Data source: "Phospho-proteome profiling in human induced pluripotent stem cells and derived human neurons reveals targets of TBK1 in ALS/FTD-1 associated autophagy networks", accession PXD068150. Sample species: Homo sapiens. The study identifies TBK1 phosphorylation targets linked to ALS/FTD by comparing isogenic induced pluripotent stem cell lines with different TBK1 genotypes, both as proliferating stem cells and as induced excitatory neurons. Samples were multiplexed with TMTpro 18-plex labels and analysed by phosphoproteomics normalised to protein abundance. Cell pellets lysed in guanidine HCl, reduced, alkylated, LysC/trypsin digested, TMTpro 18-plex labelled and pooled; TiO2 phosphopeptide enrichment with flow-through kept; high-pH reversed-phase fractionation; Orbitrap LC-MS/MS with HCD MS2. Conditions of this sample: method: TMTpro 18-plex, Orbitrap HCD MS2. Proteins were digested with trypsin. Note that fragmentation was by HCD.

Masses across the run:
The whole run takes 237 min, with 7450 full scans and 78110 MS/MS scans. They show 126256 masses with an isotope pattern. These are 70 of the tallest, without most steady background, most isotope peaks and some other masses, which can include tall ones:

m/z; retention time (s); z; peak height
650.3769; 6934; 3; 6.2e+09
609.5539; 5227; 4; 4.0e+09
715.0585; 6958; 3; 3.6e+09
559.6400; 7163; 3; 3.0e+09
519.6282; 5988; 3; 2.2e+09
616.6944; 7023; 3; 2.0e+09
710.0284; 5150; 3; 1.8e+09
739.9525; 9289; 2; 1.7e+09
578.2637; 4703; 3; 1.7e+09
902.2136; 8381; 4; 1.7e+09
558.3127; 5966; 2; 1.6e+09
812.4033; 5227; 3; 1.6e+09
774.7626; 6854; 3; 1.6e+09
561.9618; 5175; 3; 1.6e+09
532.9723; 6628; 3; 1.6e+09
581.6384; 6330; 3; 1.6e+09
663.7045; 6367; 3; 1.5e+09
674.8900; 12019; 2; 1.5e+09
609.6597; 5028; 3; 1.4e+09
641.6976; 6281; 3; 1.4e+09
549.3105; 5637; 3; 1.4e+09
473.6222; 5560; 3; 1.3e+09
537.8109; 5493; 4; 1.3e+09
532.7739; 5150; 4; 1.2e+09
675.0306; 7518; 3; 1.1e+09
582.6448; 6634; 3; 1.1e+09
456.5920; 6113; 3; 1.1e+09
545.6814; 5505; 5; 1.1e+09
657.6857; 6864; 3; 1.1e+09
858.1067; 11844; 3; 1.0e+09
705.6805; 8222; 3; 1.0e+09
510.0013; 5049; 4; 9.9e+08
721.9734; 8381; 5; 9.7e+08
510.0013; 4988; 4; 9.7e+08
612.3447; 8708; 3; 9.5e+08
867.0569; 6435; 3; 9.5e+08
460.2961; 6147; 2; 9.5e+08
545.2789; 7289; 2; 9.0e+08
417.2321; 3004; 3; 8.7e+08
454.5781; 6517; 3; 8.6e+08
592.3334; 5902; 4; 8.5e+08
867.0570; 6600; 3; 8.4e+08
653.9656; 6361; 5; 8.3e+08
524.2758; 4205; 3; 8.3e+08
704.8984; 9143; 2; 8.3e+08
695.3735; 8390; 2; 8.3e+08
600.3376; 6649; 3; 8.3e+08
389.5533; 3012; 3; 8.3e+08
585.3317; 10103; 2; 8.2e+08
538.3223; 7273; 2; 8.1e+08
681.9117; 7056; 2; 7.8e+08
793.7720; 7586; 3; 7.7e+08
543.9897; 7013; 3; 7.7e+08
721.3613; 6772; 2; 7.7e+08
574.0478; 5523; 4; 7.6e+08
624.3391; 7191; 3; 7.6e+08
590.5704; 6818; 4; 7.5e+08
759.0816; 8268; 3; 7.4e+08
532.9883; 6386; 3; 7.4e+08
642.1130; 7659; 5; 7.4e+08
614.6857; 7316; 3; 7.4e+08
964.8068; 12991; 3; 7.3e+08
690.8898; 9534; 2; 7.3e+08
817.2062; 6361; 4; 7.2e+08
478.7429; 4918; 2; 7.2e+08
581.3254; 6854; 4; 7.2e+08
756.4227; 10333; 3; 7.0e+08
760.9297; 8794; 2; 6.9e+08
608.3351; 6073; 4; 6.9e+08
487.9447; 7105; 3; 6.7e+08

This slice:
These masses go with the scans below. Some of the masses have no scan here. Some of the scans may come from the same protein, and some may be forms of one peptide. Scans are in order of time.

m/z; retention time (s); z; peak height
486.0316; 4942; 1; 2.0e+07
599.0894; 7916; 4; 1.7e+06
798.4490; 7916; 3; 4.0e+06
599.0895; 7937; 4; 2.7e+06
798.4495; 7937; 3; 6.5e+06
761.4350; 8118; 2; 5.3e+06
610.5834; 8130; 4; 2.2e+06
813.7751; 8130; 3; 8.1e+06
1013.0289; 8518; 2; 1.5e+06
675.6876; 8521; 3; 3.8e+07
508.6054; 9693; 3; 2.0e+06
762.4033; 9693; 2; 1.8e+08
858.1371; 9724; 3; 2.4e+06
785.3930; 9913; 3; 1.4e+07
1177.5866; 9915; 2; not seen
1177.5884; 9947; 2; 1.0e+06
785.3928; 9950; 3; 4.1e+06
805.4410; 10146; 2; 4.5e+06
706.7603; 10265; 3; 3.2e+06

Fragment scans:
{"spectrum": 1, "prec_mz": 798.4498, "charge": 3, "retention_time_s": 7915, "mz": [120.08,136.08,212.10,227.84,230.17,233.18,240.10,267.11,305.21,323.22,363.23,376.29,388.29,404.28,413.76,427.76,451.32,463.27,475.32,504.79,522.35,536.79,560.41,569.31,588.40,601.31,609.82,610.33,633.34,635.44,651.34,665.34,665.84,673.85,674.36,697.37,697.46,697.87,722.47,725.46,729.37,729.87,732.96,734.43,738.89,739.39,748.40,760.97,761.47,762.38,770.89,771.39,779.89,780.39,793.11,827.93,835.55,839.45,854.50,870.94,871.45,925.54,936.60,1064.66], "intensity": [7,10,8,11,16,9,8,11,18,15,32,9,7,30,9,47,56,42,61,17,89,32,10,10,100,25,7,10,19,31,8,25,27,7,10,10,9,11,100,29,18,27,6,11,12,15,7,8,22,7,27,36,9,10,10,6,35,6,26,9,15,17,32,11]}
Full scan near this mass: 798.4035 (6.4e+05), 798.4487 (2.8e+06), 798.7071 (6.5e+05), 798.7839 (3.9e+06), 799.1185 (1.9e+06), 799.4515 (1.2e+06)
First choice: [+304.2071]-VAIHEAM[+15.9949]EQQTISIAK[+304.2071]
Assignment confidence: 99%
Alternative assignments: none
Protein: DNA replication licensing factor MCM5 (MCM5, P33992)
Ions assigned: y1 = 451.32; y2 = 522.35; y3 = 635.44; y4 = 722.47; y5 = 835.55; y6 = 936.60; y7 = 1064.66; b1 = 404.28; b2 = 475.32; b3 = 588.40; b4 = 725.46; b4++ = 363.23; b5 = 854.50; b5++ = 427.76; b6 = 925.54; b6++ = 463.27; b7++ = 536.79; b8++ = 601.31; b9++ = 665.34; b10++ = 729.37; b11++ = 779.89; b11-H2O++ = 770.89; b13-H2O++ = 870.94; a1 = 376.29; a3 = 560.41; a4 = 697.46; int HE = 267.11; tag ion = 305.21; b9++ isotope = 665.84; b10++ isotope = 729.87; b11-H2O++ isotope = 771.39; b11++ isotope = 780.39; b13-H2O++ isotope = 871.45

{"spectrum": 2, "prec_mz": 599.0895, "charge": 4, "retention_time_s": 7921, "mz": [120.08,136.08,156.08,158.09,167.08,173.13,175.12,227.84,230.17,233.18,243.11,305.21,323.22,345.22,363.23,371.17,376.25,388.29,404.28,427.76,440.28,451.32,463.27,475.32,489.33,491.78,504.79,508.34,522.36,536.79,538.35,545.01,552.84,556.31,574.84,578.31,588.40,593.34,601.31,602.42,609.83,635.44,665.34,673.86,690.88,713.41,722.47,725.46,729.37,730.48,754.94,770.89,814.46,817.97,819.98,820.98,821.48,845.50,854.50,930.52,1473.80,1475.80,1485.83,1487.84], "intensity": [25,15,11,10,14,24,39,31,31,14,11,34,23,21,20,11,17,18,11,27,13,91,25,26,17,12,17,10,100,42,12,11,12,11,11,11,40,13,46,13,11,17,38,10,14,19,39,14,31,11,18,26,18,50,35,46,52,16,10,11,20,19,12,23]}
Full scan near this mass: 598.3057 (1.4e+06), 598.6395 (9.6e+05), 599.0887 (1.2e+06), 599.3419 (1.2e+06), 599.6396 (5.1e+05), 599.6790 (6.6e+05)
Same neutral mass as scan 1, at another charge and at about the same time. Shared peaks include that scan's b7++, b8++, b9++, b10++, y1, y2, y3 and y4.
First choice: [+304.2071]-VAIHEAM[+15.9949]EQQTISIAK[+304.2071]
Assignment confidence: 99%
Alternative assignments: none
Protein: DNA replication licensing factor MCM5 (MCM5, P33992)
Ions assigned: y1 = 451.32; y2 = 522.36; y3 = 635.44; y4 = 722.47; b1 = 404.28; b2 = 475.32; b3 = 588.40; b4 = 725.46; b4++ = 363.23; b5 = 854.50; b5++ = 427.76; b6++ = 463.27; b7++ = 536.79; b8++ = 601.31; b9++ = 665.34; b10++ = 729.37; b11-H2O++ = 770.89; tag ion = 305.21

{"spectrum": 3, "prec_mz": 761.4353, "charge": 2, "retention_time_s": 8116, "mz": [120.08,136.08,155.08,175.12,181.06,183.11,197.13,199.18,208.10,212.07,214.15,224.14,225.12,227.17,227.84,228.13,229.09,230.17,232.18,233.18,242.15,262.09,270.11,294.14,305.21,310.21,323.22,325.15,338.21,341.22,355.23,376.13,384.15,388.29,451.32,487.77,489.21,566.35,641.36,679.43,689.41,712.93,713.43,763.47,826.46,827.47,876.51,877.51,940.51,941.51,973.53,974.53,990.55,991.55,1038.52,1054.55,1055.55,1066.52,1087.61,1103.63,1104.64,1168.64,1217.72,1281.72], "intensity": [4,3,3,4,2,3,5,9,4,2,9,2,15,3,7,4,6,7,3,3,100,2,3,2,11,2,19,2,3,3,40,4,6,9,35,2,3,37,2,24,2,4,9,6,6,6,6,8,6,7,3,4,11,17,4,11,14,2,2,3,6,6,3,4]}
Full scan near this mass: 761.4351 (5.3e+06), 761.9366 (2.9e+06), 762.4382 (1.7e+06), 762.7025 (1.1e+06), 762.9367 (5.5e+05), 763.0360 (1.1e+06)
First choice: IQLINNM[+15.9949]LDK[+304.2071]
Assignment confidence: 99%
Alternative assignments: none
Protein: Phosphoglycerate kinase 1 (PGK1, P00558)
Ions assigned: y1 = 451.32; y2 = 566.35; y3 = 679.43; y4 = 826.46; y5 = 940.51; y6 = 1054.55; b2 = 242.15; b3 = 355.23; y5-CH4SO = 876.51; y6-CH4SO = 990.55; y7-CH4SO = 1103.63; b2-H2O = 224.14; b2-NH3 = 225.12; b3-NH3 = 338.21; a2 = 214.15; int LI-CO = 199.18; int LI = 227.17; int IN = 228.13; int NN = 229.09; int NM[+15.9949] = 262.09; int LIN = 341.22; int NNM[+15.9949] = 376.13; int INNM[+15.9949] = 489.21; tag ion = 305.21

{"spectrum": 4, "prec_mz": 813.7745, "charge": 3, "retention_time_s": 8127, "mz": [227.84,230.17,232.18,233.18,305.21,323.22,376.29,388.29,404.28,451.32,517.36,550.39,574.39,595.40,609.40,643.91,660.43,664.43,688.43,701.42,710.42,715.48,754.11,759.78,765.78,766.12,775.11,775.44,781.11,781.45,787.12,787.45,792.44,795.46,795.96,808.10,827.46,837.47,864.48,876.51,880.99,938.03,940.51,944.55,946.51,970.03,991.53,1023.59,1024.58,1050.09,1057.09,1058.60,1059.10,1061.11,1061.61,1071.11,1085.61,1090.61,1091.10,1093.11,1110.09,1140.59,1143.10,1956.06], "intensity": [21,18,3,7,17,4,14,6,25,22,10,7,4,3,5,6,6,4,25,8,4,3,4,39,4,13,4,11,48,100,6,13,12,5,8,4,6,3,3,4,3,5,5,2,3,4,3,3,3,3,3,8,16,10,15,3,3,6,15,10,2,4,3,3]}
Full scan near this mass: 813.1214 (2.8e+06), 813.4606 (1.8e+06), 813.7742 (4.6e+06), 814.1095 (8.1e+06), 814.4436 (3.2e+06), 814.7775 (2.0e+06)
First choice: [+304.2071]-VLGNPK[+304.2071]S[+79.9663]DEM[+15.9949]NVK[+304.2071]
Assignment confidence: 99%
Alternative assignments: none
Protein: Myosin light polypeptide 6 (MYL6, P60660)
Ions assigned: y1 = 451.32; y2 = 550.39; y3 = 664.43; y5 = 940.51; b1 = 404.28; b2 = 517.36; b3 = 574.39; b4 = 688.43; b6++ = 609.40; y5-CH4SO = 876.51; y6-CH4SO = 991.53; y9-H3PO4++ = 827.46; b7-H3PO4++ = 643.91; b8-H3PO4++ = 701.42; a1 = 376.29; a4 = 660.43; prec-H3PO4+++ = 781.11; prec-CH4SO+++ = 792.44; prec-NH3+++ = 808.10; tag ion = 305.21; prec-H3PO4+++ isotope = 781.45

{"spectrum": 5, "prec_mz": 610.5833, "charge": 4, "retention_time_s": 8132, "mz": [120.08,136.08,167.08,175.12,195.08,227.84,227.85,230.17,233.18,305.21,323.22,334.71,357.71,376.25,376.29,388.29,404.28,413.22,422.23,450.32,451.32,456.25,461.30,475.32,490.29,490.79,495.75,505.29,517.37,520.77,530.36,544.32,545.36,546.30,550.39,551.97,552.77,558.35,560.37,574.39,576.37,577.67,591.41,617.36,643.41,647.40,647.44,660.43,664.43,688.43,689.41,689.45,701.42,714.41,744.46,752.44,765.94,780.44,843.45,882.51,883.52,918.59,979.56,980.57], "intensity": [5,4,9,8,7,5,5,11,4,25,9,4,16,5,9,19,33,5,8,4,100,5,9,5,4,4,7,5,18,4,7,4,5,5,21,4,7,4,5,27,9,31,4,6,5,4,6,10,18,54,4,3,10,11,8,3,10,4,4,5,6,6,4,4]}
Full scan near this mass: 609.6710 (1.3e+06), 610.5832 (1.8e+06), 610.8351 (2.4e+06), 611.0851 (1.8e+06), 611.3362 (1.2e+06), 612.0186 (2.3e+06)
The same neutral mass as scan 4, in a different charge state and at about the same time. Shared peaks include scan 4's b1, b2, b3, b4, y1, y2 and y3.
First choice: [+304.2071]-VLGNPK[+304.2071]S[+79.9663]DEM[+15.9949]NVK[+304.2071]
Assignment confidence: 99%
Alternative assignments: none
Protein: Myosin light polypeptide 6 (MYL6, P60660)
Ions assigned: y1 = 451.32; y2 = 550.39; y3 = 664.43; b1 = 404.28; b2 = 517.37; b3 = 574.39; b4 = 688.43; y3-NH3 = 647.40; b8-H3PO4++ = 701.42; b9-H3PO4++ = 765.94; a1 = 376.29; a4 = 660.43; int PK[+304.2071] = 530.36; tag ion = 305.21

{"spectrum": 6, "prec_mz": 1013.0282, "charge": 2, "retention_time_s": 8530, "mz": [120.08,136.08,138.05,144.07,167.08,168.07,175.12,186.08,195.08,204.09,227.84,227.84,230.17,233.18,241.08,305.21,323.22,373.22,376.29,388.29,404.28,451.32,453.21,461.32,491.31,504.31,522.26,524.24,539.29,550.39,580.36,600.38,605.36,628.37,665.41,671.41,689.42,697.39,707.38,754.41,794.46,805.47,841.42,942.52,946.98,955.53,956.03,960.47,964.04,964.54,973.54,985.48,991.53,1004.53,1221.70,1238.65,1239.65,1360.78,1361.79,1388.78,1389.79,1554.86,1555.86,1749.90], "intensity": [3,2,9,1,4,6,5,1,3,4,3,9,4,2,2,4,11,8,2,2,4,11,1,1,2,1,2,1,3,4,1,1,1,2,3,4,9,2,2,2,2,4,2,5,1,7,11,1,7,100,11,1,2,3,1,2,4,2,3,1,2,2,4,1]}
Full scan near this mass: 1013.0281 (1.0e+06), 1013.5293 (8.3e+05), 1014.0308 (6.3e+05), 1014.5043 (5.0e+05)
First choice: [+304.2071]-RIDFTPVSPAPS[+79.9663]PTR
Assignment confidence: 98%
Alternative assignments: none
Protein: PABIR family member 2 (PABIR2, Q7Z309)
Ions assigned: y1 = 175.12; y3 = 373.22; b1 = 461.32; b3 = 689.42; b10 = 1388.78; b13 = 1749.90; y5-H3PO4 = 539.29; y7-H3PO4 = 707.38; y12-H3PO4 = 1238.65; b3-H2O = 671.41; b12-H3PO4 = 1554.86; a10 = 1360.78; prec-H3PO4++ = 964.04; F immonium = 120.08; tag ion = 305.21; a10 isotope = 1361.79; b10 isotope = 1389.79

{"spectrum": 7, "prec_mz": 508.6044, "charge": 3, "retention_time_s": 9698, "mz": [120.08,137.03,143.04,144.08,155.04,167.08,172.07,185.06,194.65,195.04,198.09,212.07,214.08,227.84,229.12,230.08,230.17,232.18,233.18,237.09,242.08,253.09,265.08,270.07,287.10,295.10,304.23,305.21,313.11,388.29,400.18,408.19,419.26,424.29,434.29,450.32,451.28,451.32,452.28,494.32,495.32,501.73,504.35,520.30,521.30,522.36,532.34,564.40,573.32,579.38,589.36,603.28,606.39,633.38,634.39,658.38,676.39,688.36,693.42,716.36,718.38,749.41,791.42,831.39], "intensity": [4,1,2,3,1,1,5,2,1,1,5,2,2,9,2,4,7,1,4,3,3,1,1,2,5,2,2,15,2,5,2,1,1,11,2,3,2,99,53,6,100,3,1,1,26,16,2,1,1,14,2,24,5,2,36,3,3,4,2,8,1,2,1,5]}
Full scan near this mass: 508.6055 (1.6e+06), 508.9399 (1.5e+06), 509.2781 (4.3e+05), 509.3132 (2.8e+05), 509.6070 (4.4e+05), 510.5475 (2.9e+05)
First choice: [+304.2071]-FC[+47.9847]LDNGAK[+304.2071]
Assignment confidence: 90%
Alternative assignments: none
Protein: Phosphoglycerate kinase 1 (PGK1, P00558)
Ions assigned: y1 = 451.32; y2 = 522.36; y3 = 579.38; y4 = 693.42; b1 = 452.28; b2 = 603.28; b3 = 716.36; b4 = 831.39; y1-NH3 = 434.29; y2-H2O = 504.35; y4-NH3 = 676.39; y5-NH3 = 791.42; a1 = 424.29; a3 = 688.36; int NG-CO = 144.08; int NG = 172.07; int LD = 229.12; int DN = 230.08; int C[+47.9847]L-CO = 237.09; int C[+47.9847]L = 265.08; int DNG = 287.10; int LDNG = 400.18; F immonium = 120.08; tag ion = 305.21

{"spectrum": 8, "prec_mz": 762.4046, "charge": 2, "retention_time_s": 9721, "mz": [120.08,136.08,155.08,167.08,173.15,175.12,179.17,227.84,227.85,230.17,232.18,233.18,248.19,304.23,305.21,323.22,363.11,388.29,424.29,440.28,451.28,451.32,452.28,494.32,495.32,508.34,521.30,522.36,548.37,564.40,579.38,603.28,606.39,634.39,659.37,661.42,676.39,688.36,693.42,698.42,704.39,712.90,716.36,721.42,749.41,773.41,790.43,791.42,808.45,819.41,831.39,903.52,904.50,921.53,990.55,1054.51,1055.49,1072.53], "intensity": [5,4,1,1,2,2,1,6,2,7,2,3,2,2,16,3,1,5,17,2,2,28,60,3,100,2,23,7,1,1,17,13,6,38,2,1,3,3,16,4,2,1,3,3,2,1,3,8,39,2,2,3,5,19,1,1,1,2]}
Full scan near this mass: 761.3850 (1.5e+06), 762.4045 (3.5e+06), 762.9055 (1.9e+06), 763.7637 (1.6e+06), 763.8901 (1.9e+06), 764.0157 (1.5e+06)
Same neutral mass as scan 7, in a different charge state and at about the same time. Recurring here: that scan's b1, b2, b3, b4, y1, y2, y3 and y4.
First choice: [+304.2071]-FC[+47.9847]LDNGAK[+304.2071]
Assignment confidence: 90%
Alternative assignments: none
Protein: Phosphoglycerate kinase 1 (PGK1, P00558)
Ions assigned: y1 = 451.32; y2 = 522.36; y3 = 579.38; y4 = 693.42; y5 = 808.45; y6 = 921.53; y7 = 1072.53; b1 = 452.28; b2 = 603.28; b3 = 716.36; b4 = 831.39; y4-NH3 = 676.39; y5-H2O = 790.43; y5-NH3 = 791.42; y6-H2O = 903.52; y6-NH3 = 904.50; y7-H2O = 1054.51; a1 = 424.29; a3 = 688.36; F immonium = 120.08; tag ion = 305.21

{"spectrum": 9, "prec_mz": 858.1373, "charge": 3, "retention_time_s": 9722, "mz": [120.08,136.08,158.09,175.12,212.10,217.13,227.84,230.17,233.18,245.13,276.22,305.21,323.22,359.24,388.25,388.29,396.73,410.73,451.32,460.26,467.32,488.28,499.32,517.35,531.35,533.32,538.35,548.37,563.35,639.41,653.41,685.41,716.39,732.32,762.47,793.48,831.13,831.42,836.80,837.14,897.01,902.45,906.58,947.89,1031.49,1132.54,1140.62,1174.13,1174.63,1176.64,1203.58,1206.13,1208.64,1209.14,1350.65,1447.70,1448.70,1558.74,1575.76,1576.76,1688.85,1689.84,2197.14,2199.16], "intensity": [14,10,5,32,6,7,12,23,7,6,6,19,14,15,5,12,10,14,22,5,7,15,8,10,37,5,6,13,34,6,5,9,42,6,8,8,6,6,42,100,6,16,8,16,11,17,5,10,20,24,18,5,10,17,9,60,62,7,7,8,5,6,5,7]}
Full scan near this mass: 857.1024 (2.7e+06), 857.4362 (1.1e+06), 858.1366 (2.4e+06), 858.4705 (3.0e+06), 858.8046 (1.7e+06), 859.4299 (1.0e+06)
First choice: [+304.2071]-M[+15.9949]K[+304.2071]LQPFATEADVEEALR
Assignment confidence: 99%
Alternative assignments: none
Protein: DNA replication licensing factor MCM5 (MCM5, P33992)
Ions assigned: y1 = 175.12; y3 = 359.24; y4 = 488.28; y6 = 716.39; y7 = 831.42; y8 = 902.45; y9 = 1031.49; y10 = 1132.54; y11 = 1203.58; y12 = 1350.65; y13 = 1447.70; y14 = 1575.76; y15 = 1688.85; b3++ = 499.32; b4++ = 563.35; b6++ = 685.41; y1-NH3 = 158.09; y14-NH3 = 1558.74; b14-NH3 = 2197.14; prec-CH4SO+++ = 836.80; F immonium = 120.08; tag ion = 305.21; prec-CH4SO+++ isotope = 837.14; y13 isotope = 1448.70; y14 isotope = 1576.76; y15 isotope = 1689.84

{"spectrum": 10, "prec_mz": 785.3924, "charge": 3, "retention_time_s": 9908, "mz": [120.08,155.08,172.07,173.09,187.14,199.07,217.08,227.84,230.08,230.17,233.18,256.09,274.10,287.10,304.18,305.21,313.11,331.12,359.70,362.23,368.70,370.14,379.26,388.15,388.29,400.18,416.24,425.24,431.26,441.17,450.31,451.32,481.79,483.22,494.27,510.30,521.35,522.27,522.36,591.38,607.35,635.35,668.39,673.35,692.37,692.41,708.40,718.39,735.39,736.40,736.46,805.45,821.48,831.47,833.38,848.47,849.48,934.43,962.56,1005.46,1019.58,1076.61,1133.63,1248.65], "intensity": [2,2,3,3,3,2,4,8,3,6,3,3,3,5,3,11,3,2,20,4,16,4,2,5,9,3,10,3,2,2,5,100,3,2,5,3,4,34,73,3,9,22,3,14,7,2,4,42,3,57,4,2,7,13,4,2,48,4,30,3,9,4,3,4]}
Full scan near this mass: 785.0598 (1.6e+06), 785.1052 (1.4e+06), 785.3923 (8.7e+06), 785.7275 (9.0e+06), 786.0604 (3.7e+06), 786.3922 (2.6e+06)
First choice: [+304.2071]-GC[+57.0215]ITIIGGGDTATC[+57.0215]C[+47.9847]AK[+304.2071]
Assignment confidence: 90%
Alternative assignments: none
Protein: Phosphoglycerate kinase 1 (PGK1, P00558)
Ions assigned: y1 = 451.32; y2 = 522.36; y3 = 673.35; y4 = 833.38; y5 = 934.43; y6 = 1005.46; b1 = 362.23; b2 = 522.27; b3 = 635.35; b4 = 736.40; b5 = 849.48; b6 = 962.56; b7 = 1019.58; b8 = 1076.61; b9 = 1133.63; b10 = 1248.65; b4-H2O = 718.39; b5-H2O = 831.47; a2 = 494.27; a3 = 607.35; a4 = 708.40; a5 = 821.48; int TA-H2O = 155.08; int GGG = 172.07; int TA = 173.09; int DT-H2O = 199.07; int DT = 217.08; int GGD = 230.08; int GDT-H2O = 256.09; int GDT = 274.10; int GGGD = 287.10; int GGDT = 331.12; tag ion = 305.21

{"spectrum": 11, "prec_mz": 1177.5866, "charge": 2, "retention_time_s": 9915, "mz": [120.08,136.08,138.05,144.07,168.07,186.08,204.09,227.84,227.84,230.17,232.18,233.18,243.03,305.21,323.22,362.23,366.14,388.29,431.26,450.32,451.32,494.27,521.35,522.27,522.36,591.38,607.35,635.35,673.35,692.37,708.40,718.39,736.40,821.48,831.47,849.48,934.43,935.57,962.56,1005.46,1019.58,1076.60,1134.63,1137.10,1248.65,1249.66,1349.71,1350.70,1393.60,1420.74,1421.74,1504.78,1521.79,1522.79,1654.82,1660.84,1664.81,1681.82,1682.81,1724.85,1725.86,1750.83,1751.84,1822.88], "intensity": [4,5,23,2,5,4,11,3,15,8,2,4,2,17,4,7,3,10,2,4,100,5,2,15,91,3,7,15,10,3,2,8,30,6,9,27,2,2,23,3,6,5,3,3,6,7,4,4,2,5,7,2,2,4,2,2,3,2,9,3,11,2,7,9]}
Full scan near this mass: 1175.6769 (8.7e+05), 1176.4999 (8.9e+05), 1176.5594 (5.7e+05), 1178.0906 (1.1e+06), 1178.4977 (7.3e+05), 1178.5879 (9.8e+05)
Same neutral mass as scan 10, in a different charge state and at about the same time. The peaks in common include that scan's b7, b8, b10, y1, y2, y3, y5 and y6.
First choice: [+304.2071]-GC[+57.0215]ITIIGGGDTATC[+57.0215]C[+47.9847]AK[+304.2071]
Assignment confidence: 90%
Alternative assignments: none
Protein: Phosphoglycerate kinase 1 (PGK1, P00558)
Ions assigned: y1 = 451.32; y2 = 522.36; y3 = 673.35; y5 = 934.43; y6 = 1005.46; b1 = 362.23; b2 = 522.27; b3 = 635.35; b4 = 736.40; b5 = 849.48; b6 = 962.56; b7 = 1019.58; b8 = 1076.60; b10 = 1248.65; b11 = 1349.71; b12 = 1420.74; b13 = 1521.79; b14 = 1681.82; b4-H2O = 718.39; b5-H2O = 831.47; a2 = 494.27; a3 = 607.35; a4 = 708.40; a5 = 821.48; tag ion = 305.21; b10 isotope = 1249.66; b11 isotope = 1350.70; b12 isotope = 1421.74; b13 isotope = 1522.79

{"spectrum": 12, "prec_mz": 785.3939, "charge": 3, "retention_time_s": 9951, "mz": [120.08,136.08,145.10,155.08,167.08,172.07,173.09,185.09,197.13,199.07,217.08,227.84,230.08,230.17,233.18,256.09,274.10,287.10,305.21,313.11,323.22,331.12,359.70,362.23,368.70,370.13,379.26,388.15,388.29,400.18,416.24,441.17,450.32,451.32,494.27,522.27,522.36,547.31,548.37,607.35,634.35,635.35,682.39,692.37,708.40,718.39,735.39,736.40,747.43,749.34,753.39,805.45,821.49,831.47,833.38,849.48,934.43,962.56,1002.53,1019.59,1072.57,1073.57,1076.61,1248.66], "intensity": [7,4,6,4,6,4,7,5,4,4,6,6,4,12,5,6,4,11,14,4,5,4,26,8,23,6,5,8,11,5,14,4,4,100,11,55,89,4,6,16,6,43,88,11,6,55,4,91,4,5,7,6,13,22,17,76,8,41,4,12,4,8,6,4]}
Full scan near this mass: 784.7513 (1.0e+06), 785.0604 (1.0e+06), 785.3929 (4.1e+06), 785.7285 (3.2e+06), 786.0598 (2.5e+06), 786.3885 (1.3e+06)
Same neutral mass as scan 11, at another charge. A modification may sit on another residue here, which would move the fragments between the two sites. Shared peaks include scan 11's b5, b6, b7, b8, b10, y1, y2 and y5.
First choice: [+304.2071]-GC[+57.0215]ITIIGGGDTATC[+47.9847]C[+57.0215]AK[+304.2071]
Assignment confidence: 90%
Alternative assignments: none
Protein: Phosphoglycerate kinase 1 (PGK1, P00558)
Ions assigned: y1 = 451.32; y2 = 522.36; y3 = 682.39; y4 = 833.38; y5 = 934.43; b1 = 362.23; b2 = 522.27; b3 = 635.35; b4 = 736.40; b5 = 849.48; b6 = 962.56; b7 = 1019.59; b8 = 1076.61; b10 = 1248.66; b4-H2O = 718.39; b5-H2O = 831.47; a2 = 494.27; a3 = 607.35; a4 = 708.40; a5 = 821.49; int TA-CO = 145.10; int TA-H2O = 155.08; int GGG = 172.07; int TA = 173.09; int DT-H2O = 199.07; int DT = 217.08; int GGD = 230.08; int GDT-H2O = 256.09; int GDT = 274.10; int GGGD = 287.10; int GGDT = 331.12; tag ion = 305.21

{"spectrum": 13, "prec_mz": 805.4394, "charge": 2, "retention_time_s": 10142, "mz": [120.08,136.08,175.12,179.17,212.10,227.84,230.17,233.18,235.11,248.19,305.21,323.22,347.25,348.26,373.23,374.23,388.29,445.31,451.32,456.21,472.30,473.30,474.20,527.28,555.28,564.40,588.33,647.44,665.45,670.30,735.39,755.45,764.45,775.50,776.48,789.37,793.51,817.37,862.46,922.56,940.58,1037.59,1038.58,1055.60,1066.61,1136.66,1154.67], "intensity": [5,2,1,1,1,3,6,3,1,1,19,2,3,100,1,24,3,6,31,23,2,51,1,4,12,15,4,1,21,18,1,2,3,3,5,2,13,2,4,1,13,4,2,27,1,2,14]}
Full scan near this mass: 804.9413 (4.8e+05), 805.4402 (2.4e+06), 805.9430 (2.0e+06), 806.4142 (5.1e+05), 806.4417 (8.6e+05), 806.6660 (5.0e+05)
First choice: [+304.2071]-C[+47.9847]VDFQTLK[+304.2071]
Assignment confidence: 90%
Alternative assignments: none
Protein: DNA replication licensing factor MCM5 (MCM5, P33992)
Ions assigned: y1 = 451.32; y2 = 564.40; y3 = 665.45; y4 = 793.51; y5 = 940.58; y6 = 1055.60; y7 = 1154.67; b1 = 456.21; b2 = 555.28; b3 = 670.30; b4 = 817.37; y3-H2O = 647.44; y4-H2O = 775.50; y4-NH3 = 776.48; y5-H2O = 922.56; y6-H2O = 1037.59; y6-NH3 = 1038.58; y7-H2O = 1136.66; a2 = 527.28; a4 = 789.37; F immonium = 120.08; tag ion = 305.21

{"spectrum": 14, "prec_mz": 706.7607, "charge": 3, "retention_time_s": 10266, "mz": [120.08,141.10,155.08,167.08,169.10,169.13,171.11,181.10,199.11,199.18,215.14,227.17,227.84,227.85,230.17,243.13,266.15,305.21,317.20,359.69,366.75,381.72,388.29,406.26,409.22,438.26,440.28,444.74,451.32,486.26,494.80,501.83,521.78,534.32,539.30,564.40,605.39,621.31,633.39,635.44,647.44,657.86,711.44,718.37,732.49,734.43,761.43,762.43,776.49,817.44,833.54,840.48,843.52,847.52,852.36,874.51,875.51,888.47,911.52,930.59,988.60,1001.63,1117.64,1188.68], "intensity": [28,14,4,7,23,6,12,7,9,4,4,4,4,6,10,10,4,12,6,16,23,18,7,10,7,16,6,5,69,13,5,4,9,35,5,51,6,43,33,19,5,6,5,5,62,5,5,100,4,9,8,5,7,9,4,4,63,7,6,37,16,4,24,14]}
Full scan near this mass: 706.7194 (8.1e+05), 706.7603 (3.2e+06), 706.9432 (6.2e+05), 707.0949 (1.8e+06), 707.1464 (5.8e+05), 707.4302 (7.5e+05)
First choice: [+304.2071]-TQVELLEAPTPALK[+304.2071]
Assignment confidence: 99%
Alternative assignments: none
Protein: Glycogen [starch] synthase, muscle (GYS1, P13807)
Ions assigned: y1 = 451.32; y2 = 564.40; y3 = 635.44; y4 = 732.49; y4++ = 366.75; y5 = 833.54; y6 = 930.59; y7 = 1001.63; b1 = 406.26; b2 = 534.32; b3 = 633.39; b4 = 762.43; b5 = 875.51; b6 = 988.60; b7 = 1117.64; b8 = 1188.68; y11-H2O++ = 734.43; a3 = 605.39; a5 = 847.52; int AP-CO = 141.10; int AP = 169.10; int PT-CO = 171.11; int PT-H2O = 181.10; int PT = 199.11; int LL-CO = 199.18; int EL-CO = 215.14; int LL = 227.17; int EL = 243.13; tag ion = 305.21
Looks chimeric with: [+304.2071]-SNDPVATAFAEM[+15.9949]LK[+304.2071] (3+), giving b3 = 621.31; y3 = 711.44; b4 = 718.37; b5 = 817.44; y4 = 840.48; b6 = 888.47; y5 = 911.52

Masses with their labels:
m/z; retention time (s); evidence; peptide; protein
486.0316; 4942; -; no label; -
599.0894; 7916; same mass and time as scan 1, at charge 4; [+304.2071]-VAIHEAM[+15.9949]EQQTISIAK[+304.2071]; MCM5
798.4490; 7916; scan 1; [+304.2071]-VAIHEAM[+15.9949]EQQTISIAK[+304.2071]; MCM5
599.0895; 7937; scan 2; [+304.2071]-VAIHEAM[+15.9949]EQQTISIAK[+304.2071]; MCM5
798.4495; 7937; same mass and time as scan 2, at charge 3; [+304.2071]-VAIHEAM[+15.9949]EQQTISIAK[+304.2071]; MCM5
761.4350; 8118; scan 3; IQLINNM[+15.9949]LDK[+304.2071]; PGK1
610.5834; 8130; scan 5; [+304.2071]-VLGNPK[+304.2071]S[+79.9663]DEM[+15.9949]NVK[+304.2071]; MYL6
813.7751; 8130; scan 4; [+304.2071]-VLGNPK[+304.2071]S[+79.9663]DEM[+15.9949]NVK[+304.2071]; MYL6
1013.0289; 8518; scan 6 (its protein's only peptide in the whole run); [+304.2071]-RIDFTPVSPAPS[+79.9663]PTR; PABIR2 (rests on one peptide)
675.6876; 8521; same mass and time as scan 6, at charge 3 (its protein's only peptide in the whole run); [+304.2071]-RIDFTPVSPAPS[+79.9663]PTR; PABIR2 (rests on one peptide)
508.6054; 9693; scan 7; [+304.2071]-FC[+47.9847]LDNGAK[+304.2071]; PGK1
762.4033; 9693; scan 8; [+304.2071]-FC[+47.9847]LDNGAK[+304.2071]; PGK1
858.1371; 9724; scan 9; [+304.2071]-M[+15.9949]K[+304.2071]LQPFATEADVEEALR; MCM5
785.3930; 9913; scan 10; [+304.2071]-GC[+57.0215]ITIIGGGDTATC[+57.0215]C[+47.9847]AK[+304.2071]; PGK1
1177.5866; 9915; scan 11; [+304.2071]-GC[+57.0215]ITIIGGGDTATC[+57.0215]C[+47.9847]AK[+304.2071]; PGK1
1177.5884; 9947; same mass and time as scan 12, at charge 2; [+304.2071]-GC[+57.0215]ITIIGGGDTATC[+47.9847]C[+57.0215]AK[+304.2071]; PGK1
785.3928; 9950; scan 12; [+304.2071]-GC[+57.0215]ITIIGGGDTATC[+47.9847]C[+57.0215]AK[+304.2071]; PGK1
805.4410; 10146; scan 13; [+304.2071]-C[+47.9847]VDFQTLK[+304.2071]; MCM5
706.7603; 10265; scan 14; [+304.2071]-TQVELLEAPTPALK[+304.2071]; GYS1

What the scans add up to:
- Scans 1, 2, 9 and 13: 3 peptides of DNA replication licensing factor MCM5 (MCM5, P33992). These scans cover residues 221-228, 456-471 and 626-642 of its 734 residues.
- Scans 3, 7, 8, 10, 11 and 12: 3 peptides of Phosphoglycerate kinase 1 (PGK1, P00558). These scans cover residues 49-56, 221-230 and 366-382 of its 417 residues.